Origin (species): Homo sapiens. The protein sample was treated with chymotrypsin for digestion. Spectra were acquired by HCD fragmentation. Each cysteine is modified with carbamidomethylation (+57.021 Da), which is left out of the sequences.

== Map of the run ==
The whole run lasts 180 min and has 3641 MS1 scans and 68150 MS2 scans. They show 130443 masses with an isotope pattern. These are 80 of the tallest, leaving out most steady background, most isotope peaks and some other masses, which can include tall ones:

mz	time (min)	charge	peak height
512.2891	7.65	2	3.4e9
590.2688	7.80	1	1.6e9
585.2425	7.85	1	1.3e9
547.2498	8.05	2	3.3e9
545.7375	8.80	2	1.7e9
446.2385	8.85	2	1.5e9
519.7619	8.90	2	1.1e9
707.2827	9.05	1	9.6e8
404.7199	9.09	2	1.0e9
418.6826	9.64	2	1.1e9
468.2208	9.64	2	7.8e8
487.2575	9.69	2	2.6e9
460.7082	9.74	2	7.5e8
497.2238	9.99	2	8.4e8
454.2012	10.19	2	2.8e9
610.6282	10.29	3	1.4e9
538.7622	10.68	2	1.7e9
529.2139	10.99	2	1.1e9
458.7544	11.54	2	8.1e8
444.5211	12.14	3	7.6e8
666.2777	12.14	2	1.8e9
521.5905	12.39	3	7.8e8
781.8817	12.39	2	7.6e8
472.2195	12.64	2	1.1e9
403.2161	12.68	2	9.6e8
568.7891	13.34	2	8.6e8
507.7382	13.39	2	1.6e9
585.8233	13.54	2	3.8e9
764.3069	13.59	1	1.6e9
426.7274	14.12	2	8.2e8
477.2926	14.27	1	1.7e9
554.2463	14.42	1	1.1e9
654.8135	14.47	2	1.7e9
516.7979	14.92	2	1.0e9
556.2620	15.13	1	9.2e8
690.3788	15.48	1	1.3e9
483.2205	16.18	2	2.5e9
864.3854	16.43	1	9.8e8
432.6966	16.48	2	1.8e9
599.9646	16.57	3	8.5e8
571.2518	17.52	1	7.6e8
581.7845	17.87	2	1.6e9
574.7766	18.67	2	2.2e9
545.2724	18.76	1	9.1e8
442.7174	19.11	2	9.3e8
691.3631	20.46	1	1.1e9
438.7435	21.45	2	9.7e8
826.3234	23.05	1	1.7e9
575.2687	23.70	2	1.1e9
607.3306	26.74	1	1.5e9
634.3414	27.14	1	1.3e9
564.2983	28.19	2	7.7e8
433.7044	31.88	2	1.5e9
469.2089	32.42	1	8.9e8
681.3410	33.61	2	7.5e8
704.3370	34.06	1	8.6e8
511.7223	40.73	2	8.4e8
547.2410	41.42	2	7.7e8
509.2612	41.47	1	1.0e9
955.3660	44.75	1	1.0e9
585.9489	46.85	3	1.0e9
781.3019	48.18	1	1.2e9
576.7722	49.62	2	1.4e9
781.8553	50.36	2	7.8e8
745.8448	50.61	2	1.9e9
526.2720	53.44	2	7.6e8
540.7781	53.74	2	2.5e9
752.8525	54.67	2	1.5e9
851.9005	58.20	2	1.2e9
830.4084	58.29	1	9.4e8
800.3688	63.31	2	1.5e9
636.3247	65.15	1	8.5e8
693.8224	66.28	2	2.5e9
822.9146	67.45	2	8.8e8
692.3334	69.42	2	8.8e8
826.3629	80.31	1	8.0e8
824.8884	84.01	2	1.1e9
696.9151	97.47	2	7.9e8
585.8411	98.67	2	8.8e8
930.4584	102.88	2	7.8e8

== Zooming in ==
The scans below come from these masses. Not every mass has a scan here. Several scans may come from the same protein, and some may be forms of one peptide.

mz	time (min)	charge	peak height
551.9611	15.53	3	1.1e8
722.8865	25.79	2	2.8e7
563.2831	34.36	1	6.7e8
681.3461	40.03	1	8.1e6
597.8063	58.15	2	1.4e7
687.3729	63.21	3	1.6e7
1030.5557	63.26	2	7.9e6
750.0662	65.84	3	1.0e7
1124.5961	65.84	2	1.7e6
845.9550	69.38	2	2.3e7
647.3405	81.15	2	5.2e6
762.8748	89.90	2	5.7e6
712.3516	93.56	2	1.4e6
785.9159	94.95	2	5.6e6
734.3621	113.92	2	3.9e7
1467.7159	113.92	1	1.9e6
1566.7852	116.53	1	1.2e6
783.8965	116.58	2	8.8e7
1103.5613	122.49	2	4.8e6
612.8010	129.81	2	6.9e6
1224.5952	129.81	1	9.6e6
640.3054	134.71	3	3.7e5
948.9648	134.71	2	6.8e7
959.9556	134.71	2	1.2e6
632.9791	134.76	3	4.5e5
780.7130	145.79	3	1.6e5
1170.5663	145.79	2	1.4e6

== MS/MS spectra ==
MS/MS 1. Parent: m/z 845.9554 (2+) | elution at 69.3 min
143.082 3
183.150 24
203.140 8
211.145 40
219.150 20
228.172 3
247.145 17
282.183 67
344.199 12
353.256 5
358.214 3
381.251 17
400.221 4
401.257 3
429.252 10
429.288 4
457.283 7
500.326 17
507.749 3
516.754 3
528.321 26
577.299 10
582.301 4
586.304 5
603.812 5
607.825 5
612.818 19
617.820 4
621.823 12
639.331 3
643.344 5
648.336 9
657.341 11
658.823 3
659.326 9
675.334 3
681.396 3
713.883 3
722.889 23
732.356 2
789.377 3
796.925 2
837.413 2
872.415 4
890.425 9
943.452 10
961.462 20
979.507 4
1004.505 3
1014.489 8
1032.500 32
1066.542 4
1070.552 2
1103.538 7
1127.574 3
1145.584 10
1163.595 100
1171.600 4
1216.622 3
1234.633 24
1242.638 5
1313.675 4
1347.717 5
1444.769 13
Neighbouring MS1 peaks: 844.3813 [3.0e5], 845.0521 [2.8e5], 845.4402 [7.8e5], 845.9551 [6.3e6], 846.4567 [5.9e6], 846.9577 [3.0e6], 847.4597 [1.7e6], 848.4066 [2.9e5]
ID: VFPLAPSSKSTSGGTAAL
ID confidence: good, 90%
From: Immunoglobulin gamma-1 heavy chain (P0DOX5) (or a close relative)
Annotation:
143.082 3 int(AA)
183.150 24 int(PL-CO)
203.140 8 y2
211.145 40 int(PL)
219.150 20 a2
228.172 3 ?
247.145 17 b2
282.183 67 int(PLA)
344.199 12 b3
353.256 5 ?
358.214 3 int(FPL)
381.251 17 ?
400.221 4 int(PSSK)
401.257 3 ?
429.252 10 int(FPLA)
429.288 4 a4
457.283 7 b4
500.326 17 a5
507.749 3 ?
516.754 3 ?
528.321 26 b5
577.299 10 ?
582.301 4 y13++
586.304 5 ?
603.812 5 ?
607.825 5 ?
612.818 19 ?
617.820 4 y14++
621.823 12 b13-NH3++
639.331 3 ?
643.344 5 ?
648.336 9 ?
657.341 11 ?
658.823 3 ?
659.326 9 ?
675.334 3 ?
681.396 3 ?
713.883 3 y16-H2O++
722.889 23 y16++
732.356 2 ?
789.377 3 ?
796.925 2 ?
837.413 2 ?
872.415 4 ?
890.425 9 ?
943.452 10 ?
961.462 20 ?
979.507 4 y11
1004.505 3 ?
1014.489 8 ?
1032.500 32 ?
1066.542 4 y12
1070.552 2 ?
1103.538 7 ?
1127.574 3 ?
1145.584 10 y13-H2O
1163.595 100 y13
1171.600 4 ?
1216.622 3 y14-H2O
1234.633 24 y14
1242.638 5 b13-NH3
1313.675 4 ?
1347.717 5 y15
1444.769 13 y16

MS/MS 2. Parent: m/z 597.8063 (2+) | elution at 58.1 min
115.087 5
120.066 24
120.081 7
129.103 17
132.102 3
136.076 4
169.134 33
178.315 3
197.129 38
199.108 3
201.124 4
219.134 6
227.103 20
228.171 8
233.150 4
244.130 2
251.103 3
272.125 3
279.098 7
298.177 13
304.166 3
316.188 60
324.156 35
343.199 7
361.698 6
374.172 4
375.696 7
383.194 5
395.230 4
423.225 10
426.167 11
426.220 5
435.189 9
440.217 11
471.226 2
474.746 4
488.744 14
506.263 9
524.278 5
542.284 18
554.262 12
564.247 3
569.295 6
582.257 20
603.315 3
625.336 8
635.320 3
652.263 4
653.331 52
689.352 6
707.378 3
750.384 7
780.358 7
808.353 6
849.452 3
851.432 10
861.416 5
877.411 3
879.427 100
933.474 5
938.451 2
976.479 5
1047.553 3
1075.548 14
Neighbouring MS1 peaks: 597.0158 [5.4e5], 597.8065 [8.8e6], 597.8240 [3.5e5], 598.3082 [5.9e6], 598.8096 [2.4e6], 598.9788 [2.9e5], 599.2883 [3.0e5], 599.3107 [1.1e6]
ID: VKDYFPEPVT
ID confidence: firm, 99%
From: Immunoglobulin gamma-1 heavy chain (P0DOX5) (or a close relative)
Annotation:
115.087 5 ?
120.066 24 y1
120.081 7 imm. F
129.103 17 ?
132.102 3 ?
136.076 4 imm. Y
169.134 33 int(PV-CO)
178.315 3 ?
197.129 38 int(PV)
199.108 3 int(PE-CO)
201.124 4 y2-H2O
219.134 6 y2
227.103 20 int(PE)
228.171 8 b2
233.150 4 ?
244.130 2 int(KD)
251.103 3 int(DY-CO)
272.125 3 ?
279.098 7 int(DY)
298.177 13 y3-H2O
304.166 3 ?
316.188 60 y3
324.156 35 int(PEP)
343.199 7 b3
361.698 6 ?
374.172 4 int(FPE)
375.696 7 b6++
383.194 5 ?
395.230 4 ?
423.225 10 int(PEPV)
426.167 11 int(DYF)
426.220 5 ?
435.189 9 ?
440.217 11 b7++
471.226 2 int(FPEP)
474.746 4 ?
488.744 14 b8++
506.263 9 b4
524.278 5 y5-H2O
542.284 18 y5
554.262 12 int(KDYF)
564.247 3 ?
569.295 6 ?
582.257 20 ?
603.315 3 ?
625.336 8 a5
635.320 3 b5-H2O
652.263 4 ?
653.331 52 b5
689.352 6 y6
707.378 3 ?
750.384 7 b6
780.358 7 ?
808.353 6 ?
849.452 3 ?
851.432 10 a7
861.416 5 b7-H2O
877.411 3 ?
879.427 100 b7
933.474 5 ?
938.451 2 ?
976.479 5 b8
1047.553 3 a9
1075.548 14 b9

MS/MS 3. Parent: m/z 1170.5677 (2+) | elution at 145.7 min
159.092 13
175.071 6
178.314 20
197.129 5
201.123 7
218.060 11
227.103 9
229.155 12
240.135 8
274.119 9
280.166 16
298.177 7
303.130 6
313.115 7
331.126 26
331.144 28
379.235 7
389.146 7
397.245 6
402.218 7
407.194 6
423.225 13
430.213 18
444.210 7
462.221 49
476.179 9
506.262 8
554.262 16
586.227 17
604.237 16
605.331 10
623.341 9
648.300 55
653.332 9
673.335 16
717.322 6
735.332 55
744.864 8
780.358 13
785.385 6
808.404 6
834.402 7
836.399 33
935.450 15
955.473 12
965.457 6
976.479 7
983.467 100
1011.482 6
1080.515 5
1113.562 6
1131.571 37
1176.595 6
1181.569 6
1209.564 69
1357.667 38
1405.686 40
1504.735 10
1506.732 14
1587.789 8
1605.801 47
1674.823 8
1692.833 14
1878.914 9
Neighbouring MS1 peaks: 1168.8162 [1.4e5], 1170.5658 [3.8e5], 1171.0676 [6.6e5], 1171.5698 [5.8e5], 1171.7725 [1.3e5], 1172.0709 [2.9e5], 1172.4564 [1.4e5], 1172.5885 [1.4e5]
ID: GCLVKDYFPEPVTVSWN[+0.9840]SGAL
ID confidence: good, 90%
From: Immunoglobulin gamma-1 heavy chain (P0DOX5) (or a close relative)
Annotation:
159.092 13 imm. W
175.071 6 ?
178.314 20 ?
197.129 5 int(PV)
201.123 7 int(VT)
218.060 11 b2
227.103 9 int(PE)
229.155 12 ?
240.135 8 ?
274.119 9 int(SW)
280.166 16 int(PVT-H2O)
298.177 7 int(PVT)
303.130 6 ?
313.115 7 ?
331.126 26 int(N[+0.9840]SGA)
331.144 28 b3
379.235 7 ?
389.146 7 int(SWN[+0.9840])
397.245 6 int(PVTV)
402.218 7 a4
407.194 6 int(KDY)
423.225 13 int(PEPV)
430.213 18 b4
444.210 7 y5-H2O
462.221 49 y5
476.179 9 int(SWN[+0.9840]S)
506.262 8 int(VKDY)
554.262 16 int(KDYF)
586.227 17 ?
604.237 16 ?
605.331 10 ?
623.341 9 int(PEPVTV)
648.300 55 y6
653.332 9 ?
673.335 16 b6
717.322 6 y7-H2O
735.332 55 y7
744.864 8 b13-H2O++
780.358 13 ?
785.385 6 ?
808.404 6 a7
834.402 7 y8
836.399 33 b7
935.450 15 y9
955.473 12 a8
965.457 6 b8-H2O
976.479 7 ?
983.467 100 b8
1011.482 6 ?
1080.515 5 b9
1113.562 6 y11-H2O
1131.571 37 y11
1176.595 6 ?
1181.569 6 a10
1209.564 69 b10
1357.667 38 y13
1405.686 40 b12
1504.735 10 y14
1506.732 14 b13
1587.789 8 b14-H2O
1605.801 47 b14
1674.823 8 b15-H2O
1692.833 14 b15
1878.914 9 b16

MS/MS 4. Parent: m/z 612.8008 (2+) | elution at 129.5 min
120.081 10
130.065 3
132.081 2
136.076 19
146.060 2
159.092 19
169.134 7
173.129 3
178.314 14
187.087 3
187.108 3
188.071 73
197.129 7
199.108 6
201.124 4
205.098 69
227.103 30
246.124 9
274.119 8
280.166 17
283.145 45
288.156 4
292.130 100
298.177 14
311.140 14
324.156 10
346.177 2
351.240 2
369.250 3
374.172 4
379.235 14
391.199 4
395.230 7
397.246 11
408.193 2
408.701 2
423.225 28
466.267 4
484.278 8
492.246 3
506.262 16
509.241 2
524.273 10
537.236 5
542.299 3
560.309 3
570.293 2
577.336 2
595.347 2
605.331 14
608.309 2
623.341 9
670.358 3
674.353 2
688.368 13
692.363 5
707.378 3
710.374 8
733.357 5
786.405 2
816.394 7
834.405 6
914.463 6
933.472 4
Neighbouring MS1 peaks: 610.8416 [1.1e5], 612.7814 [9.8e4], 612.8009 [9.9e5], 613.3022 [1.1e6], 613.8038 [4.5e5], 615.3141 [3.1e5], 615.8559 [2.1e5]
ID: YFPEPVTVSW
ID confidence: firm, 99%
From: Immunoglobulin gamma-1 heavy chain (P0DOX5) (or a close relative)
Annotation:
120.081 10 imm. F
130.065 3 ?
132.081 2 ?
136.076 19 imm. Y
146.060 2 ?
159.092 19 imm. W
169.134 7 int(PV-CO)
173.129 3 int(VT-CO)
178.314 14 ?
187.087 3 y1-H2O
187.108 3 int(VS)
188.071 73 ?
197.129 7 int(PV)
199.108 6 int(PE-CO)
201.124 4 int(VT)
205.098 69 y1
227.103 30 int(PE)
246.124 9 ?
274.119 8 y2-H2O
280.166 17 int(PVT-H2O)
283.145 45 a2
288.156 4 int(TVS)
292.130 100 y2
298.177 14 int(PVT)
311.140 14 b2
324.156 10 int(PEP)
346.177 2 ?
351.240 2 ?
369.250 3 ?
374.172 4 int(FPE)
379.235 14 ?
391.199 4 y3
395.230 7 ?
397.246 11 int(PVTV)
408.193 2 b3
408.701 2 ?
423.225 28 int(PEPV)
466.267 4 ?
484.278 8 int(PVTVS)
492.246 3 y4
506.262 16 ?
509.241 2 a4
524.273 10 int(PEPVT)
537.236 5 b4
542.299 3 ?
560.309 3 ?
570.293 2 ?
577.336 2 ?
595.347 2 ?
605.331 14 ?
608.309 2 ?
623.341 9 int(PEPVTV)
670.358 3 y6-H2O
674.353 2 ?
688.368 13 y6
692.363 5 ?
707.378 3 ?
710.374 8 ?
733.357 5 b6
786.405 2 ?
816.394 7 b7-H2O
834.405 6 b7
914.463 6 y8
933.472 4 b8

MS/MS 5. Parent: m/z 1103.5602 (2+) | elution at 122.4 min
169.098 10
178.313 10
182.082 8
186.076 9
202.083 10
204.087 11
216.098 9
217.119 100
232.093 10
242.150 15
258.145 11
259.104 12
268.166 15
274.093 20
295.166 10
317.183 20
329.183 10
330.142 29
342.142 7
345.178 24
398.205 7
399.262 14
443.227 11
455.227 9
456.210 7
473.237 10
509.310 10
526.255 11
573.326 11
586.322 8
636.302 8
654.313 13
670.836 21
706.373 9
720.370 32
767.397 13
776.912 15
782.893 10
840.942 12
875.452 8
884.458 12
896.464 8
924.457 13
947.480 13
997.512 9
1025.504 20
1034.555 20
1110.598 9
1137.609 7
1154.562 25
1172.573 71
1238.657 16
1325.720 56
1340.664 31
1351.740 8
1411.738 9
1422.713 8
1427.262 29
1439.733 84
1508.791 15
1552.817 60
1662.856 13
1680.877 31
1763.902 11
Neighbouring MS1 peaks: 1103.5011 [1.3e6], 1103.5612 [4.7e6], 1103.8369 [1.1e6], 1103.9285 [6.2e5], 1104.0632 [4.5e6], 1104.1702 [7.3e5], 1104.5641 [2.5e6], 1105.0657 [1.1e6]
ID: NSGALTSGVHTFPAVLQSSGLY
ID confidence: firm, 99%
From: Immunoglobulin gamma-1 heavy chain (P0DOX5) (or a close relative)
Annotation:
169.098 10 int(PA)
178.313 10 ?
182.082 8 y1
186.076 9 ?
202.083 10 b2
204.087 11 ?
216.098 9 int(QS)
217.119 100 ?
232.093 10 int(SSG)
242.150 15 int(LQ)
258.145 11 int(SGL)
259.104 12 b3
268.166 15 int(PAV)
274.093 20 ?
295.166 10 y2
317.183 20 ?
329.183 10 int(LQS)
330.142 29 b4
342.142 7 ?
345.178 24 int(TSGV)
398.205 7 ?
399.262 14 ?
443.227 11 b5
455.227 9 ?
456.210 7 ?
473.237 10 ?
509.310 10 int(PAVLQ)
526.255 11 y5
573.326 11 ?
586.322 8 ?
636.302 8 y6-H2O
654.313 13 y6
670.836 21 b14++
706.373 9 ?
720.370 32 b15++
767.397 13 y7
776.912 15 b16++
782.893 10 ?
840.942 12 b17++
875.452 8 b18-H2O++
884.458 12 b18++
896.464 8 a10
924.457 13 b10
947.480 13 b20-H2O++
997.512 9 a11
1025.504 20 b11
1034.555 20 y10
1110.598 9 ?
1137.609 7 ?
1154.562 25 b12-H2O
1172.573 71 b12
1238.657 16 ?
1325.720 56 ?
1340.664 31 b14
1351.740 8 ?
1411.738 9 a15
1422.713 8 b15-NH3
1427.262 29 ?
1439.733 84 b15
1508.791 15 ?
1552.817 60 b16
1662.856 13 y16
1680.877 31 b17
1763.902 11 y17

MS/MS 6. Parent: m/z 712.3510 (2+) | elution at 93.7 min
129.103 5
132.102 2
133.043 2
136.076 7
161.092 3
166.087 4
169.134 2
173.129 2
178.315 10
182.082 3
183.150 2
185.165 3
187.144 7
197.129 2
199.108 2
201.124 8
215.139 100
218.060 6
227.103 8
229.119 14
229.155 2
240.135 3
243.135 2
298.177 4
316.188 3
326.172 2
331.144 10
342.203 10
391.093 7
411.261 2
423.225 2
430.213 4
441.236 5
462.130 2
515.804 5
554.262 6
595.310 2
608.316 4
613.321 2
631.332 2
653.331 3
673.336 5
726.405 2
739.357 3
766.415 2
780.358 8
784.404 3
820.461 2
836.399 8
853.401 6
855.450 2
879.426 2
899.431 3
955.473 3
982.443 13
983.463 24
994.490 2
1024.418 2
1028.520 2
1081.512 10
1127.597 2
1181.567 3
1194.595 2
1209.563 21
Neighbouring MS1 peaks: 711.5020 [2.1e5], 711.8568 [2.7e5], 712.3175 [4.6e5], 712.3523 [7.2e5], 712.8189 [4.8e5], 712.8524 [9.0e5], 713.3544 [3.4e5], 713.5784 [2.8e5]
Against scan 3, this peptide measures about 916.43 Da lighter. The peaks in common include that scan's b2, b3, b4, b6, b7, b8 and b10. Moved by the same mass: scan 3's y11 to 215.139 (y2 here), y13 to 441.236 (y4 here).
ID: GCLVKDYFPEPV
ID confidence: firm, 99%
From: Immunoglobulin gamma-1 heavy chain (P0DOX5) (or a close relative)
Annotation:
129.103 5 ?
132.102 2 ?
133.043 2 imm. C(cam)
136.076 7 imm. Y
161.092 3 ?
166.087 4 ?
169.134 2 ?
173.129 2 ?
178.315 10 ?
182.082 3 ?
183.150 2 ?
185.165 3 ?
187.144 7 ?
197.129 2 y2-H2O
199.108 2 int(PE-CO)
201.124 8 ?
215.139 100 y2
218.060 6 b2
227.103 8 int(PE)
229.119 14 ?
229.155 2 ?
240.135 3 ?
243.135 2 ?
298.177 4 ?
316.188 3 ?
326.172 2 y3-H2O
331.144 10 b3
342.203 10 ?
391.093 7 ?
411.261 2 ?
423.225 2 y4-H2O
430.213 4 b4
441.236 5 y4
462.130 2 ?
515.804 5 ?
554.262 6 int(KDYF)
595.310 2 y10-NH3++
608.316 4 ?
613.321 2 ?
631.332 2 ?
653.331 3 ?
673.336 5 b6
726.405 2 ?
739.357 3 ?
766.415 2 ?
780.358 8 ?
784.404 3 ?
820.461 2 ?
836.399 8 b7
853.401 6 ?
855.450 2 ?
879.426 2 ?
899.431 3 ?
955.473 3 a8
982.443 13 ?
983.463 24 b8
994.490 2 y8
1024.418 2 ?
1028.520 2 ?
1081.512 10 ?
1127.597 2 ?
1181.567 3 a10
1194.595 2 ?
1209.563 21 b10

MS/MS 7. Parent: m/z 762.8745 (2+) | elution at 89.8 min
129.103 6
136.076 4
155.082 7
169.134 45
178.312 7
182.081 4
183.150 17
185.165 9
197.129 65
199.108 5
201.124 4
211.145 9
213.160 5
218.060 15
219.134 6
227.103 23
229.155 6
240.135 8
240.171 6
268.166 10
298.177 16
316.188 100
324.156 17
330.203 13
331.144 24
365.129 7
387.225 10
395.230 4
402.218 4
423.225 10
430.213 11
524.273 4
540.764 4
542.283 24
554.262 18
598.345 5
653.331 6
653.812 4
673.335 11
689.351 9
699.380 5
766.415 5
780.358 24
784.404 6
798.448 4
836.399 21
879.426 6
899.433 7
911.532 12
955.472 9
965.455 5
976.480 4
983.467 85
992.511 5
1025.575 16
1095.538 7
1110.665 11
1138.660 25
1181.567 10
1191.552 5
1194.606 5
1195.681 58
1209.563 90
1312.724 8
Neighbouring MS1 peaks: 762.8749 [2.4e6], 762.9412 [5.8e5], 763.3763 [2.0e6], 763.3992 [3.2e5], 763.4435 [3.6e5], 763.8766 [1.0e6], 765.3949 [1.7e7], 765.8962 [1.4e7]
Compared with scan 6, this peptide measures about 101.05 Da heavier. Shared peaks include that scan's b2, b3, b4, b6, b7, b8 and b10. Moved by the same mass: scan 6's y2 to 316.188 (y3 here), y4 to 542.283 (y5 here), y8 to 1095.538 (y9 here).
ID: GCLVKDYFPEPVT
ID confidence: firm, 99%
From: Immunoglobulin gamma-1 heavy chain (P0DOX5) (or a close relative)
Annotation:
129.103 6 ?
136.076 4 imm. Y
155.082 7 ?
169.134 45 int(PV-CO)
178.312 7 ?
182.081 4 ?
183.150 17 ?
185.165 9 int(LV-CO)
197.129 65 int(PV)
199.108 5 int(PE-CO)
201.124 4 y2-H2O
211.145 9 ?
213.160 5 int(LV)
218.060 15 b2
219.134 6 y2
227.103 23 int(PE)
229.155 6 ?
240.135 8 ?
240.171 6 ?
268.166 10 ?
298.177 16 y3-H2O
316.188 100 y3
324.156 17 int(PEP)
330.203 13 ?
331.144 24 b3
365.129 7 ?
387.225 10 ?
395.230 4 ?
402.218 4 a4
423.225 10 int(PEPV)
430.213 11 b4
524.273 4 y5-H2O
540.764 4 b9++
542.283 24 y5
554.262 18 int(KDYF)
598.345 5 ?
653.331 6 ?
653.812 4 b11++
673.335 11 b6
689.351 9 y6
699.380 5 ?
766.415 5 ?
780.358 24 ?
784.404 6 ?
798.448 4 ?
836.399 21 b7
879.426 6 ?
899.433 7 ?
911.532 12 ?
955.472 9 a8
965.455 5 b8-H2O
976.480 4 ?
983.467 85 b8
992.511 5 ?
1025.575 16 ?
1095.538 7 y9
1110.665 11 ?
1138.660 25 ?
1181.567 10 a10
1191.552 5 b10-H2O
1194.606 5 y10
1195.681 58 ?
1209.563 90 b10
1312.724 8 ?

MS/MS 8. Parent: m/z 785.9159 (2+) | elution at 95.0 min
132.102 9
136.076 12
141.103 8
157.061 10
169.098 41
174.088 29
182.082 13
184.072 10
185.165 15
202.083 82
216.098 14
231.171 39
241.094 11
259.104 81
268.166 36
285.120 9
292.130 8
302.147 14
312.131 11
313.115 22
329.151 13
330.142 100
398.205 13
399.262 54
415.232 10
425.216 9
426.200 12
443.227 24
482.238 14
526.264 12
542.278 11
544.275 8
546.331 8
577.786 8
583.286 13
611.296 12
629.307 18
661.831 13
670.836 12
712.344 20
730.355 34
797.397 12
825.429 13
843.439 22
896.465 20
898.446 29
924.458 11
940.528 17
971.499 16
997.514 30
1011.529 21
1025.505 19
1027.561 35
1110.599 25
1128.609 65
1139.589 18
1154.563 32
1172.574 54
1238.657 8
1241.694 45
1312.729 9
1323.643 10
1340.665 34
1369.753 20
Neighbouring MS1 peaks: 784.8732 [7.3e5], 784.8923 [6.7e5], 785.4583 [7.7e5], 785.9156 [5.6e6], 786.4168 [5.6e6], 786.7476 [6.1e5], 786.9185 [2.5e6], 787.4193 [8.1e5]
Compared with scan 5, the neutral mass is about 635.29 Da lighter. Recurring here: scan 5's b3, b4, b5, b10, b11, b12, b14 and b14++. Shifted by that mass: that scan's y10 to 399.262 (y4 here), y16 to 1027.561 (y10 here), y17 to 1128.609 (y11 here).
ID: NSGALTSGVHTFPAVL
ID confidence: firm, 99%
From: Immunoglobulin gamma-1 heavy chain (P0DOX5) (or a close relative)
Annotation:
132.102 9 y1
136.076 12 ?
141.103 8 int(PA-CO)
157.061 10 ?
169.098 41 int(PA)
174.088 29 a2
182.082 13 ?
184.072 10 b2-H2O
185.165 15 ?
202.083 82 b2
216.098 14 int(SGA)
231.171 39 y2
241.094 11 b3-H2O
259.104 81 b3
268.166 36 int(PAV)
285.120 9 ?
292.130 8 ?
302.147 14 a4
312.131 11 b4-H2O
313.115 22 b4-NH3
329.151 13 ?
330.142 100 b4
398.205 13 ?
399.262 54 y4
415.232 10 a5
425.216 9 b5-H2O
426.200 12 b5-NH3
443.227 24 b5
482.238 14 ?
526.264 12 b6-H2O
542.278 11 ?
544.275 8 b6
546.331 8 y5
577.786 8 b12-H2O++
583.286 13 ?
611.296 12 ?
629.307 18 ?
661.831 13 b14-H2O++
670.836 12 b14++
712.344 20 ?
730.355 34 ?
797.397 12 ?
825.429 13 ?
843.439 22 ?
896.465 20 a10
898.446 29 ?
924.458 11 b10
940.528 17 y9
971.499 16 ?
997.514 30 a11
1011.529 21 ?
1025.505 19 b11
1027.561 35 y10
1110.599 25 y11-H2O
1128.609 65 y11
1139.589 18 ?
1154.563 32 b12-H2O
1172.574 54 b12
1238.657 8 ?
1241.694 45 y12
1312.729 9 y13
1323.643 10 b14-NH3
1340.665 34 b14
1369.753 20 y14

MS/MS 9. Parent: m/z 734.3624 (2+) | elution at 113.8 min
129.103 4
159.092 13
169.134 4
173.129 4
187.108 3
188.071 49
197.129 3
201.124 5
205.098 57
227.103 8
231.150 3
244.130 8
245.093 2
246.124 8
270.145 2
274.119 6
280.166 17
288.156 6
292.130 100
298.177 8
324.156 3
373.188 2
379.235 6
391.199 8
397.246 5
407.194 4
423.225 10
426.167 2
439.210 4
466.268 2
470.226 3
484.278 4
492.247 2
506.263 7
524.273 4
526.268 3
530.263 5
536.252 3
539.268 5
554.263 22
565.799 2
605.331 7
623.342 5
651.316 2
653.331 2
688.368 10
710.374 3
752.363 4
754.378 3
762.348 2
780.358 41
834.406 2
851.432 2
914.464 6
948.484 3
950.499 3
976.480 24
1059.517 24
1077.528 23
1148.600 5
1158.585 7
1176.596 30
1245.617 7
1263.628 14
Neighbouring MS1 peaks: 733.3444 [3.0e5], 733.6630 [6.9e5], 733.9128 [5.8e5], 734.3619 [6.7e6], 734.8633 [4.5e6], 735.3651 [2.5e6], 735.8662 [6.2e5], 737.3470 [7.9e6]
Relative to scan 4, this peptide measures about 243.12 Da heavier. Recurring here: that scan's y1, y2, y3, y4, y6 and y8. Moved by the same mass: that scan's b2 to 554.263 (b4 here), b3 to 651.316 (b5 here), b4 to 780.358 (b6 here), b6 to 976.480 (b8 here), b7 to 1077.528 (b9 here).
ID: KDYFPEPVTVSW
ID confidence: firm, 99%
From: Immunoglobulin gamma-1 heavy chain (P0DOX5) (or a close relative)
Annotation:
129.103 4 ?
159.092 13 imm. W
169.134 4 int(PV-CO)
173.129 4 int(VT-CO)
187.108 3 int(VS)
188.071 49 ?
197.129 3 int(PV)
201.124 5 int(VT)
205.098 57 y1
227.103 8 b2-NH3
231.150 3 ?
244.130 8 b2
245.093 2 ?
246.124 8 ?
270.145 2 int(TVS-H2O)
274.119 6 y2-H2O
280.166 17 int(PVT-H2O)
288.156 6 int(TVS)
292.130 100 y2
298.177 8 int(PVT)
324.156 3 int(PEP)
373.188 2 y3-H2O
379.235 6 ?
391.199 8 y3
397.246 5 int(PVTV)
407.194 4 b3
423.225 10 int(PEPV)
426.167 2 int(DYF)
439.210 4 b7++
466.268 2 ?
470.226 3 ?
484.278 4 int(PVTVS)
492.247 2 y4
506.263 7 ?
524.273 4 int(PEPVT)
526.268 3 a4
530.263 5 b9-H2O++
536.252 3 b4-H2O
539.268 5 b9++
554.263 22 b4
565.799 2 ?
605.331 7 ?
623.342 5 int(PEPVTV)
651.316 2 b5
653.331 2 ?
688.368 10 y6
710.374 3 ?
752.363 4 a6
754.378 3 ?
762.348 2 b6-H2O
780.358 41 b6
834.406 2 ?
851.432 2 ?
914.464 6 y8
948.484 3 a8
950.499 3 ?
976.480 24 b8
1059.517 24 b9-H2O
1077.528 23 b9
1148.600 5 a10
1158.585 7 b10-H2O
1176.596 30 b10
1245.617 7 b11-H2O
1263.628 14 b11

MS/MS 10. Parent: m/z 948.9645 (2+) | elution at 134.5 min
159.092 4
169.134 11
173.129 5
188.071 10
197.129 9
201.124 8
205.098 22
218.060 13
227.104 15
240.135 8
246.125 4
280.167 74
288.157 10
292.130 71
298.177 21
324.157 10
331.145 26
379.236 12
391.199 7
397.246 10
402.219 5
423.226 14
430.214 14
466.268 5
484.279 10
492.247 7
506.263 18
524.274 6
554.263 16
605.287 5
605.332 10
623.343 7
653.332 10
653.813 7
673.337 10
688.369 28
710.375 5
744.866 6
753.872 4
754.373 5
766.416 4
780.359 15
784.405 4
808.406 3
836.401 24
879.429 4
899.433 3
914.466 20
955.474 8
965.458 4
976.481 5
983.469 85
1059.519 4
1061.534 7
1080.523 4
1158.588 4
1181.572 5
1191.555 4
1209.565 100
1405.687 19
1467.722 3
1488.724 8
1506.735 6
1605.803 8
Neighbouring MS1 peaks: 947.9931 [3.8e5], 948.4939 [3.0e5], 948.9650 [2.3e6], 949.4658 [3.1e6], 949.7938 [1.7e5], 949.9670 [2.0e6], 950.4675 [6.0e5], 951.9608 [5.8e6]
Against scan 7, the neutral mass is about 372.18 Da heavier. Shared peaks include that scan's b2, b3, b4, b6, b7, b8, b10 and b11++. Moved by the same mass: that scan's y3 to 688.369 (y6 here), y5 to 914.466 (y8 here), y6 to 1061.534 (y9 here), y9 to 1467.722 (y12 here).
ID: GCLVKDYFPEPVTVSW
ID confidence: firm, 99%
From: Immunoglobulin gamma-1 heavy chain (P0DOX5) (or a close relative)
Annotation:
159.092 4 imm. W
169.134 11 int(PV-CO)
173.129 5 int(VT-CO)
188.071 10 ?
197.129 9 int(PV)
201.124 8 int(VT)
205.098 22 y1
218.060 13 b2
227.104 15 int(PE)
240.135 8 ?
246.125 4 ?
280.167 74 int(PVT-H2O)
288.157 10 int(TVS)
292.130 71 y2
298.177 21 int(PVT)
324.157 10 int(PEP)
331.145 26 b3
379.236 12 ?
391.199 7 y3
397.246 10 int(PVTV)
402.219 5 a4
423.226 14 int(PEPV)
430.214 14 b4
466.268 5 ?
484.279 10 int(PVTVS)
492.247 7 y4
506.263 18 int(VKDY)
524.274 6 int(PEPVT)
554.263 16 int(KDYF)
605.287 5 b10++
605.332 10 ?
623.343 7 int(PEPVTV)
653.332 10 ?
653.813 7 b11++
673.337 10 b6
688.369 28 y6
710.375 5 ?
744.866 6 b13-H2O++
753.872 4 b13++
754.373 5 b13++ isotope
766.416 4 ?
780.359 15 ?
784.405 4 ?
808.406 3 a7
836.401 24 b7
879.429 4 ?
899.433 3 ?
914.466 20 y8
955.474 8 a8
965.458 4 b8-H2O
976.481 5 ?
983.469 85 b8
1059.519 4 ?
1061.534 7 y9
1080.523 4 b9
1158.588 4 ?
1181.572 5 a10
1191.555 4 b10-H2O
1209.565 100 b10
1405.687 19 b12
1467.722 3 y12
1488.724 8 b13-H2O
1506.735 6 b13
1605.803 8 b14

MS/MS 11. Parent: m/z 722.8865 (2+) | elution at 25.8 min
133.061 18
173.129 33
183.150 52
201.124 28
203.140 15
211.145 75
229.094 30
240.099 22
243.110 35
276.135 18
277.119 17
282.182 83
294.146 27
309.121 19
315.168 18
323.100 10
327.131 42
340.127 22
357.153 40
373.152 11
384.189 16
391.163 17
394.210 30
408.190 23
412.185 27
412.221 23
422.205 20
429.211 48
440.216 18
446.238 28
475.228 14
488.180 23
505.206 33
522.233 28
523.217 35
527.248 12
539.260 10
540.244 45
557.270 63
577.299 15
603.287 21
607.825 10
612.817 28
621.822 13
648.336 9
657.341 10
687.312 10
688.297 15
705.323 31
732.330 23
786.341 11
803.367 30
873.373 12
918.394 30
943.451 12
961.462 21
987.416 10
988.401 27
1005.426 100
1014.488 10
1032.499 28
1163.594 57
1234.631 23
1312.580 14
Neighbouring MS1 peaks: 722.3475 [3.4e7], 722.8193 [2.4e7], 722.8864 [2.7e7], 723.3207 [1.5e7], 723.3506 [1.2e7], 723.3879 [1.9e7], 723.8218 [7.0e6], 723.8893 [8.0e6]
Relative to scan 1, the neutral mass is about 246.14 Da lighter. The peaks in common include scan 1's y2, y13 and y14. Moved by the same mass: scan 1's b4 to 211.145 (b2 here), b5 to 282.182 (b3 here).
ID: PLAPSSKSTSGGTAAL
ID confidence: good, 85%
From: Immunoglobulin gamma-1 heavy chain (P0DOX5) (or a close relative)
Annotation:
133.061 18 ?
173.129 33 ?
183.150 52 a2
201.124 28 ?
203.140 15 y2
211.145 75 b2
229.094 30 ?
240.099 22 ?
243.110 35 ?
276.135 18 ?
277.119 17 ?
282.182 83 b3
294.146 27 ?
309.121 19 ?
315.168 18 ?
323.100 10 ?
327.131 42 ?
340.127 22 ?
357.153 40 ?
373.152 11 ?
384.189 16 ?
391.163 17 ?
394.210 30 ?
408.190 23 ?
412.185 27 ?
412.221 23 ?
422.205 20 ?
429.211 48 ?
440.216 18 ?
446.238 28 ?
475.228 14 ?
488.180 23 ?
505.206 33 ?
522.233 28 ?
523.217 35 ?
527.248 12 ?
539.260 10 ?
540.244 45 ?
557.270 63 ?
577.299 15 b13-H2O++
603.287 21 ?
607.825 10 ?
612.817 28 b14-H2O++
621.822 13 b14++
648.336 9 b15-H2O++
657.341 10 b15++
687.312 10 ?
688.297 15 ?
705.323 31 ?
732.330 23 ?
786.341 11 ?
803.367 30 ?
873.373 12 ?
918.394 30 ?
943.451 12 ?
961.462 21 ?
987.416 10 ?
988.401 27 ?
1005.426 100 ?
1014.488 10 ?
1032.499 28 ?
1163.594 57 y13
1234.631 23 y14
1312.580 14 ?

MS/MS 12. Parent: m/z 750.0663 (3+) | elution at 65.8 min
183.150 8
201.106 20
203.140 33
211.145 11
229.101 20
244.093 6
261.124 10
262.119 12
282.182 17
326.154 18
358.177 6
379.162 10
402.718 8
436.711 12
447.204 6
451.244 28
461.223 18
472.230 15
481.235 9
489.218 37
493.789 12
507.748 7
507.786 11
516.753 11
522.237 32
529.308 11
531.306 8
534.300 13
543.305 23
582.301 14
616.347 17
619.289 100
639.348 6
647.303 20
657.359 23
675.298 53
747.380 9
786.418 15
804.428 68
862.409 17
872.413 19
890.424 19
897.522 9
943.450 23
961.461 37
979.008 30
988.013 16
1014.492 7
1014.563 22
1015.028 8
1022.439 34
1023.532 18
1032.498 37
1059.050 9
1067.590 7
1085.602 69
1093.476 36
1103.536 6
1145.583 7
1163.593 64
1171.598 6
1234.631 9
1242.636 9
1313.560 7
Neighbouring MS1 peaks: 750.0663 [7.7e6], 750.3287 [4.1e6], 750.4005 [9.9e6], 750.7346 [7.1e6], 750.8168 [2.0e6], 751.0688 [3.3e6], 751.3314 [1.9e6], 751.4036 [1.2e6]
Against scan 1, this peptide measures about 557.28 Da heavier. Recurring here: that scan's y2, y13, y13++ and y14. Moved by the same mass: scan 1's b2 to 804.428 (b8 here), b4 to 1014.563 (b10 here), b5 to 1085.602 (b11 here).
ID: STKGPSVFPLAPSSKSTSGGTAAL
ID confidence: good, 90%
From: Immunoglobulin gamma-1 heavy chain (P0DOX5) (or a close relative)
Annotation:
183.150 8 ?
201.106 20 ?
203.140 33 y2
211.145 11 ?
229.101 20 ?
244.093 6 ?
261.124 10 ?
262.119 12 ?
282.182 17 int(PLA)
326.154 18 ?
358.177 6 ?
379.162 10 ?
402.718 8 b8++
436.711 12 ?
447.204 6 ?
451.244 28 b9++
461.223 18 ?
472.230 15 ?
481.235 9 ?
489.218 37 ?
493.789 12 ?
507.748 7 ?
507.786 11 b10++
516.753 11 ?
522.237 32 ?
529.308 11 ?
531.306 8 ?
534.300 13 b11-H2O++
543.305 23 b11++
582.301 14 y13++
616.347 17 ?
619.289 100 ?
639.348 6 b7-H2O
647.303 20 ?
657.359 23 b7
675.298 53 ?
747.380 9 ?
786.418 15 ?
804.428 68 b8
862.409 17 ?
872.413 19 ?
890.424 19 ?
897.522 9 ?
943.450 23 ?
961.461 37 ?
979.008 30 b21-H2O++
988.013 16 b21++
1014.492 7 ?
1014.563 22 b10
1015.028 8 b22-NH3++
1022.439 34 ?
1023.532 18 b22++
1032.498 37 ?
1059.050 9 b23++
1067.590 7 b11-H2O
1085.602 69 b11
1093.476 36 ?
1103.536 6 ?
1145.583 7 y13-H2O
1163.593 64 y13
1171.598 6 ?
1234.631 9 y14
1242.636 9 ?
1313.560 7 ?

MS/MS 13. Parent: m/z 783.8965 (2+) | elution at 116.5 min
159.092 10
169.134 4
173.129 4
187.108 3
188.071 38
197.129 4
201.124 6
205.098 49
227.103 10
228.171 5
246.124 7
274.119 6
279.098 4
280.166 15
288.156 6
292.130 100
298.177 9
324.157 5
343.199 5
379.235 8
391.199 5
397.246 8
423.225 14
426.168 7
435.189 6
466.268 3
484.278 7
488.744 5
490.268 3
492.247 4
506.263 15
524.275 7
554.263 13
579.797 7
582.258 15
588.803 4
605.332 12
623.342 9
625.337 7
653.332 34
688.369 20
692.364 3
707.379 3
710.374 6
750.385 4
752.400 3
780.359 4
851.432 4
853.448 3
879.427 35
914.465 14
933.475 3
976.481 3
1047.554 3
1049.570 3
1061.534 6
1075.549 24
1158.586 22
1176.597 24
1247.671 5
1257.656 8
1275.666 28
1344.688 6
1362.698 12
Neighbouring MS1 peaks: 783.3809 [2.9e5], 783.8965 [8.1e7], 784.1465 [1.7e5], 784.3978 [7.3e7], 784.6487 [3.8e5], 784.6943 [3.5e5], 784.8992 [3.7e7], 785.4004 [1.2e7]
Compared with scan 9, this peptide measures about 99.07 Da heavier. Recurring here: that scan's y1, y2, y3, y4, y6 and y8. Shifted by that mass: that scan's b2 to 343.199 (b3 here), b3 to 506.263 (b4 here), b4 to 653.332 (b5 here), b5 to 750.385 (b6 here), b6 to 879.427 (b7 here).
ID: VKDYFPEPVTVSW
ID confidence: firm, 99%
From: Immunoglobulin gamma-1 heavy chain (P0DOX5) (or a close relative)
Annotation:
159.092 10 imm. W
169.134 4 int(PV-CO)
173.129 4 int(VT-CO)
187.108 3 int(VS)
188.071 38 ?
197.129 4 int(PV)
201.124 6 int(VT)
205.098 49 y1
227.103 10 int(PE)
228.171 5 b2
246.124 7 ?
274.119 6 y2-H2O
279.098 4 int(DY)
280.166 15 int(PVT-H2O)
288.156 6 int(TVS)
292.130 100 y2
298.177 9 int(PVT)
324.157 5 int(PEP)
343.199 5 b3
379.235 8 ?
391.199 5 y3
397.246 8 int(PVTV)
423.225 14 int(PEPV)
426.168 7 int(DYF)
435.189 6 ?
466.268 3 ?
484.278 7 int(PVTVS)
488.744 5 b8++
490.268 3 ?
492.247 4 y4
506.263 15 b4
524.275 7 int(PEPVT)
554.263 13 int(KDYF)
579.797 7 b10-H2O++
582.258 15 ?
588.803 4 b10++
605.332 12 ?
623.342 9 int(PEPVTV)
625.337 7 a5
653.332 34 b5
688.369 20 y6
692.364 3 ?
707.379 3 ?
710.374 6 ?
750.385 4 b6
752.400 3 ?
780.359 4 ?
851.432 4 a7
853.448 3 ?
879.427 35 b7
914.465 14 y8
933.475 3 ?
976.481 3 b8
1047.554 3 a9
1049.570 3 ?
1061.534 6 y9
1075.549 24 b9
1158.586 22 b10-H2O
1176.597 24 b10
1247.671 5 a11
1257.656 8 b11-H2O
1275.666 28 b11
1344.688 6 b12-H2O
1362.698 12 b12

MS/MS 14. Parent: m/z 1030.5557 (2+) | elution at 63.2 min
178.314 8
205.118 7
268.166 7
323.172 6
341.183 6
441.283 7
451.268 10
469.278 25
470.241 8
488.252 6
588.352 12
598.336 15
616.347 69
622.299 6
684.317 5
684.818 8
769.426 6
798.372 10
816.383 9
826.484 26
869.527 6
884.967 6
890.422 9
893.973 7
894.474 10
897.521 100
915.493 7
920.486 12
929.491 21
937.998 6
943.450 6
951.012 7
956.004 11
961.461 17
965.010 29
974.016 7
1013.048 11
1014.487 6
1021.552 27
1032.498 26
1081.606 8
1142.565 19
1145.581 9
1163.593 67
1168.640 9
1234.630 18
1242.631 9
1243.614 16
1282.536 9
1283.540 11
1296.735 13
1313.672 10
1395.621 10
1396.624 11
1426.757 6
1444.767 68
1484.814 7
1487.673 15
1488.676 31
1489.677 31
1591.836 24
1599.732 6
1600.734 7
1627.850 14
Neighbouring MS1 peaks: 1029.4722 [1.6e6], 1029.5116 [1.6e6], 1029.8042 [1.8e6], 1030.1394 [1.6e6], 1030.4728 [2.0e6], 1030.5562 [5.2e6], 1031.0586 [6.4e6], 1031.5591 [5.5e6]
Against scan 12, this peptide measures about 188.08 Da lighter. Recurring here: scan 12's y13 and y14. Moved by the same mass, divided by the ion's charge: scan 12's b7 to 469.278 (b5 here), b8 to 616.347 (b6 here), b10 to 826.484 (b8 here), b11 to 897.521 (b9 here), b21++ to 893.973 (b19++ here).
ID: KGPSVFPLAPSSKSTSGGTAAL
ID confidence: firm, 99%
From: Immunoglobulin gamma-1 heavy chain (P0DOX5) (or a close relative)
Annotation:
178.314 8 ?
205.118 7 ?
268.166 7 ?
323.172 6 ?
341.183 6 int(GPSV)
441.283 7 a5
451.268 10 b5-H2O
469.278 25 b5
470.241 8 ?
488.252 6 ?
588.352 12 a6
598.336 15 b6-H2O
616.347 69 b6
622.299 6 ?
684.317 5 ?
684.818 8 ?
769.426 6 ?
798.372 10 ?
816.383 9 ?
826.484 26 b8
869.527 6 a9
884.967 6 b19-H2O++
890.422 9 ?
893.973 7 b19++
894.474 10 b19++ isotope
897.521 100 b9
915.493 7 ?
920.486 12 b20-H2O++
929.491 21 b20++
937.998 6 y20++
943.450 6 ?
951.012 7 ?
956.004 11 b21-H2O++
961.461 17 ?
965.010 29 b21++
974.016 7 ?
1013.048 11 ?
1014.487 6 ?
1021.552 27 precursor-H2O++
1032.498 26 ?
1081.606 8 b11
1142.565 19 ?
1145.581 9 y13-H2O
1163.593 67 y13
1168.640 9 b12
1234.630 18 y14
1242.631 9 ?
1243.614 16 ?
1282.536 9 ?
1283.540 11 ?
1296.735 13 b13
1313.672 10 ?
1395.621 10 ?
1396.624 11 ?
1426.757 6 y16-H2O
1444.767 68 y16
1484.814 7 b15
1487.673 15 ?
1488.676 31 ?
1489.677 31 ?
1591.836 24 y17
1599.732 6 ?
1600.734 7 ?
1627.850 14 ?

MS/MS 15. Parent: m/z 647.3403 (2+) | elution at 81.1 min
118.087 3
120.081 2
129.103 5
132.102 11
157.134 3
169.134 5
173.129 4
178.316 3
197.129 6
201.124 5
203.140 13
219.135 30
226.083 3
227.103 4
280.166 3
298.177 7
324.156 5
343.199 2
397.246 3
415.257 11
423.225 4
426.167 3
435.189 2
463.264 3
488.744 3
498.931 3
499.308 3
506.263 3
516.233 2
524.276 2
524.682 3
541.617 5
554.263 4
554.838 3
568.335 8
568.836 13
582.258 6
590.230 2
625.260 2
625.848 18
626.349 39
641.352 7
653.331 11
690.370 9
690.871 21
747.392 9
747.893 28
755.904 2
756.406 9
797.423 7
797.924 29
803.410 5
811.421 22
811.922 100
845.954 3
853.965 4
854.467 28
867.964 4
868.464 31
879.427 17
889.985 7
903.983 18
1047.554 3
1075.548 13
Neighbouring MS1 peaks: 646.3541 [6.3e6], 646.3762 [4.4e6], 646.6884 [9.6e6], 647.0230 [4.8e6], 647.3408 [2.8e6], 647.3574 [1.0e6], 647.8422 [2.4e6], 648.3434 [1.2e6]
Relative to scan 2, this peptide measures about 99.07 Da heavier. The peaks in common include scan 2's b3, b4, b5, b7, b8++ and b9. Shifted by that mass: that scan's y1 to 219.135 (y2 here), y3 to 415.257 (y4 here), y5 to 641.352 (y6 here).
ID: VKDYFPEPVTV
ID confidence: firm, 99%
From: Immunoglobulin gamma-1 heavy chain (P0DOX5) (or a close relative)
Annotation:
118.087 3 y1
120.081 2 imm. F
129.103 5 ?
132.102 11 ?
157.134 3 ?
169.134 5 ?
173.129 4 ?
178.316 3 ?
197.129 6 ?
201.124 5 y2-H2O
203.140 13 ?
219.135 30 y2
226.083 3 ?
227.103 4 ?
280.166 3 ?
298.177 7 ?
324.156 5 ?
343.199 2 b3
397.246 3 y4-H2O
415.257 11 y4
423.225 4 ?
426.167 3 ?
435.189 2 ?
463.264 3 ?
488.744 3 b8++
498.931 3 ?
499.308 3 ?
506.263 3 b4
516.233 2 ?
524.276 2 ?
524.682 3 ?
541.617 5 ?
554.263 4 ?
554.838 3 ?
568.335 8 ?
568.836 13 ?
582.258 6 ?
590.230 2 ?
625.260 2 ?
625.848 18 ?
626.349 39 ?
641.352 7 y6
653.331 11 b5
690.370 9 ?
690.871 21 ?
747.392 9 ?
747.893 28 ?
755.904 2 ?
756.406 9 ?
797.423 7 ?
797.924 29 ?
803.410 5 ?
811.421 22 ?
811.922 100 ?
845.954 3 ?
853.965 4 ?
854.467 28 ?
867.964 4 ?
868.464 31 ?
879.427 17 b7
889.985 7 ?
903.983 18 ?
1047.554 3 a9
1075.548 13 b9

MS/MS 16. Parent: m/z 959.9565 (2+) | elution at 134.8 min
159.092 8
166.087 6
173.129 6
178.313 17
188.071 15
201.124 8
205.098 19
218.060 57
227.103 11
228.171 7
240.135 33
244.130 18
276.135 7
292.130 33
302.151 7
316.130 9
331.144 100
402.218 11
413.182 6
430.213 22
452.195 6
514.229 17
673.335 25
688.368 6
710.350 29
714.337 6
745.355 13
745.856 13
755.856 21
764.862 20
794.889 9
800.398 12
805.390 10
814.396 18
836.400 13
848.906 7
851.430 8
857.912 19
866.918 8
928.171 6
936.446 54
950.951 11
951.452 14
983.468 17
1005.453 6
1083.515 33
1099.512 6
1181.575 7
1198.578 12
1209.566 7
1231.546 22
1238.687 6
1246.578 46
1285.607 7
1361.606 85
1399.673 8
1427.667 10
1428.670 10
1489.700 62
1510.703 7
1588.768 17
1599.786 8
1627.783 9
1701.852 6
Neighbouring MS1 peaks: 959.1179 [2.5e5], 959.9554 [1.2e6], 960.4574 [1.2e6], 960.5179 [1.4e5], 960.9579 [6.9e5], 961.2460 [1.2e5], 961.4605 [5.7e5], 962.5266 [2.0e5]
Compared with scan 10, this peptide measures about 21.98 Da heavier. Shared peaks include that scan's b3, b4, b6, b7, b8, y1, y2 and y6. Shifted by that mass, divided by the ion's charge: scan 10's b10 to 1231.546, b12 to 1427.667, b13++ to 764.862, b14 to 1627.783, y8 to 936.446.
ID: GCLVKDYFPEPVTVSW + a sodium ion in place of a proton (+21.982 Da) (site open)
ID confidence: good, 90%
From: Immunoglobulin gamma-1 heavy chain (P0DOX5) (or a close relative)
Annotation:
159.092 8 imm. W
166.087 6 ?
173.129 6 int(VT-CO)
178.313 17 ?
188.071 15 ?
201.124 8 int(VT)
205.098 19 y1
218.060 57 b2
227.103 11 ?
228.171 7 int(VK)
240.135 33 ?
244.130 18 int(KD)
276.135 7 ?
292.130 33 y2
302.151 7 ?
316.130 9 ?
331.144 100 b3
402.218 11 a4
413.182 6 ?
430.213 22 b4
452.195 6 ?
514.229 17 ?
673.335 25 b6
688.368 6 y6
710.350 29 ?
714.337 6 b12++
745.355 13 y12++
745.856 13 y12++ isotope
755.856 21 b13-H2O++
764.862 20 b13++
794.889 9 y13++
800.398 12 ?
805.390 10 b14-H2O++
814.396 18 b14++
836.400 13 b7
848.906 7 b15-H2O++
851.430 8 y14++
857.912 19 b15++
866.918 8 ?
928.171 6 ?
936.446 54 y8
950.951 11 precursor-H2O++
951.452 14 precursor-NH3++
983.468 17 b8
1005.453 6 ?
1083.515 33 y9
1099.512 6 ?
1181.575 7 ?
1198.578 12 ?
1209.566 7 ?
1231.546 22 b10
1238.687 6 ?
1246.578 46 y10
1285.607 7 ?
1361.606 85 y11
1399.673 8 a12
1427.667 10 b12
1428.670 10 b12 isotope
1489.700 62 y12
1510.703 7 b13-H2O
1588.768 17 y13
1599.786 8 a14
1627.783 9 b14
1701.852 6 y14

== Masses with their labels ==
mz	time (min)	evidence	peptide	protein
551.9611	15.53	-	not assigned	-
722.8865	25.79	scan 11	PLAPSSKSTSGGTAAL	Immunoglobulin gamma-1 heavy chain (P0DOX5) (or a close relative)
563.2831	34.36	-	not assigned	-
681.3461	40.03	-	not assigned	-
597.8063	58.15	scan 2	VKDYFPEPVT	Immunoglobulin gamma-1 heavy chain (P0DOX5) (or a close relative)
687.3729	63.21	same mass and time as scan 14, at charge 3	KGPSVFPLAPSSKSTSGGTAAL	Immunoglobulin gamma-1 heavy chain (P0DOX5) (or a close relative)
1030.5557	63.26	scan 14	KGPSVFPLAPSSKSTSGGTAAL	Immunoglobulin gamma-1 heavy chain (P0DOX5) (or a close relative)
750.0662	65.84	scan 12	STKGPSVFPLAPSSKSTSGGTAAL	Immunoglobulin gamma-1 heavy chain (P0DOX5) (or a close relative)
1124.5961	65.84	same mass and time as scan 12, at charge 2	STKGPSVFPLAPSSKSTSGGTAAL	Immunoglobulin gamma-1 heavy chain (P0DOX5) (or a close relative)
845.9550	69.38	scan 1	VFPLAPSSKSTSGGTAAL	Immunoglobulin gamma-1 heavy chain (P0DOX5) (or a close relative)
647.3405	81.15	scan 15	VKDYFPEPVTV	Immunoglobulin gamma-1 heavy chain (P0DOX5) (or a close relative)
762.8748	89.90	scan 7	GCLVKDYFPEPVT	Immunoglobulin gamma-1 heavy chain (P0DOX5) (or a close relative)
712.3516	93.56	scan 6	GCLVKDYFPEPV	Immunoglobulin gamma-1 heavy chain (P0DOX5) (or a close relative)
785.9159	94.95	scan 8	NSGALTSGVHTFPAVL	Immunoglobulin gamma-1 heavy chain (P0DOX5) (or a close relative)
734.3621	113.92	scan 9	KDYFPEPVTVSW	Immunoglobulin gamma-1 heavy chain (P0DOX5) (or a close relative)
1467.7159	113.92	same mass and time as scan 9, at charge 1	KDYFPEPVTVSW	Immunoglobulin gamma-1 heavy chain (P0DOX5) (or a close relative)
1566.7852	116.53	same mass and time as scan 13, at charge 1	VKDYFPEPVTVSW	Immunoglobulin gamma-1 heavy chain (P0DOX5) (or a close relative)
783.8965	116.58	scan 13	VKDYFPEPVTVSW	Immunoglobulin gamma-1 heavy chain (P0DOX5) (or a close relative)
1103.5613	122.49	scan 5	NSGALTSGVHTFPAVLQSSGLY	Immunoglobulin gamma-1 heavy chain (P0DOX5) (or a close relative)
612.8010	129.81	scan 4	YFPEPVTVSW	Immunoglobulin gamma-1 heavy chain (P0DOX5) (or a close relative)
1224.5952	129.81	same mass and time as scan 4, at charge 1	YFPEPVTVSW	Immunoglobulin gamma-1 heavy chain (P0DOX5) (or a close relative)
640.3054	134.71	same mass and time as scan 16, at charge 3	GCLVKDYFPEPVTVSW and a sodium ion in place of a proton (+21.982 Da), position not fixed by the fragments	Immunoglobulin gamma-1 heavy chain (P0DOX5) (or a close relative)
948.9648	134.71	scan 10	GCLVKDYFPEPVTVSW	Immunoglobulin gamma-1 heavy chain (P0DOX5) (or a close relative)
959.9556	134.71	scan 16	GCLVKDYFPEPVTVSW plus a sodium ion in place of a proton (+21.982 Da), site not determined	Immunoglobulin gamma-1 heavy chain (P0DOX5) (or a close relative)
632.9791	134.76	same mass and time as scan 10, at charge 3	GCLVKDYFPEPVTVSW	Immunoglobulin gamma-1 heavy chain (P0DOX5) (or a close relative)
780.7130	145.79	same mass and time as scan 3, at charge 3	GCLVKDYFPEPVTVSWN[+0.9840]SGAL	Immunoglobulin gamma-1 heavy chain (P0DOX5) (or a close relative)
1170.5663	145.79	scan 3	GCLVKDYFPEPVTVSWN[+0.9840]SGAL	Immunoglobulin gamma-1 heavy chain (P0DOX5) (or a close relative)

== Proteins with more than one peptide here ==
- Scans 1, 2, 3, 4, 5, 6, 7, 8, 9, 10, 11, 12, 13, 14, 15 and 16: 15 peptides of Immunoglobulin gamma-1 heavy chain (P0DOX5). These scans cover residues 121-182 of its 449 residues. Each could also come from a close relative.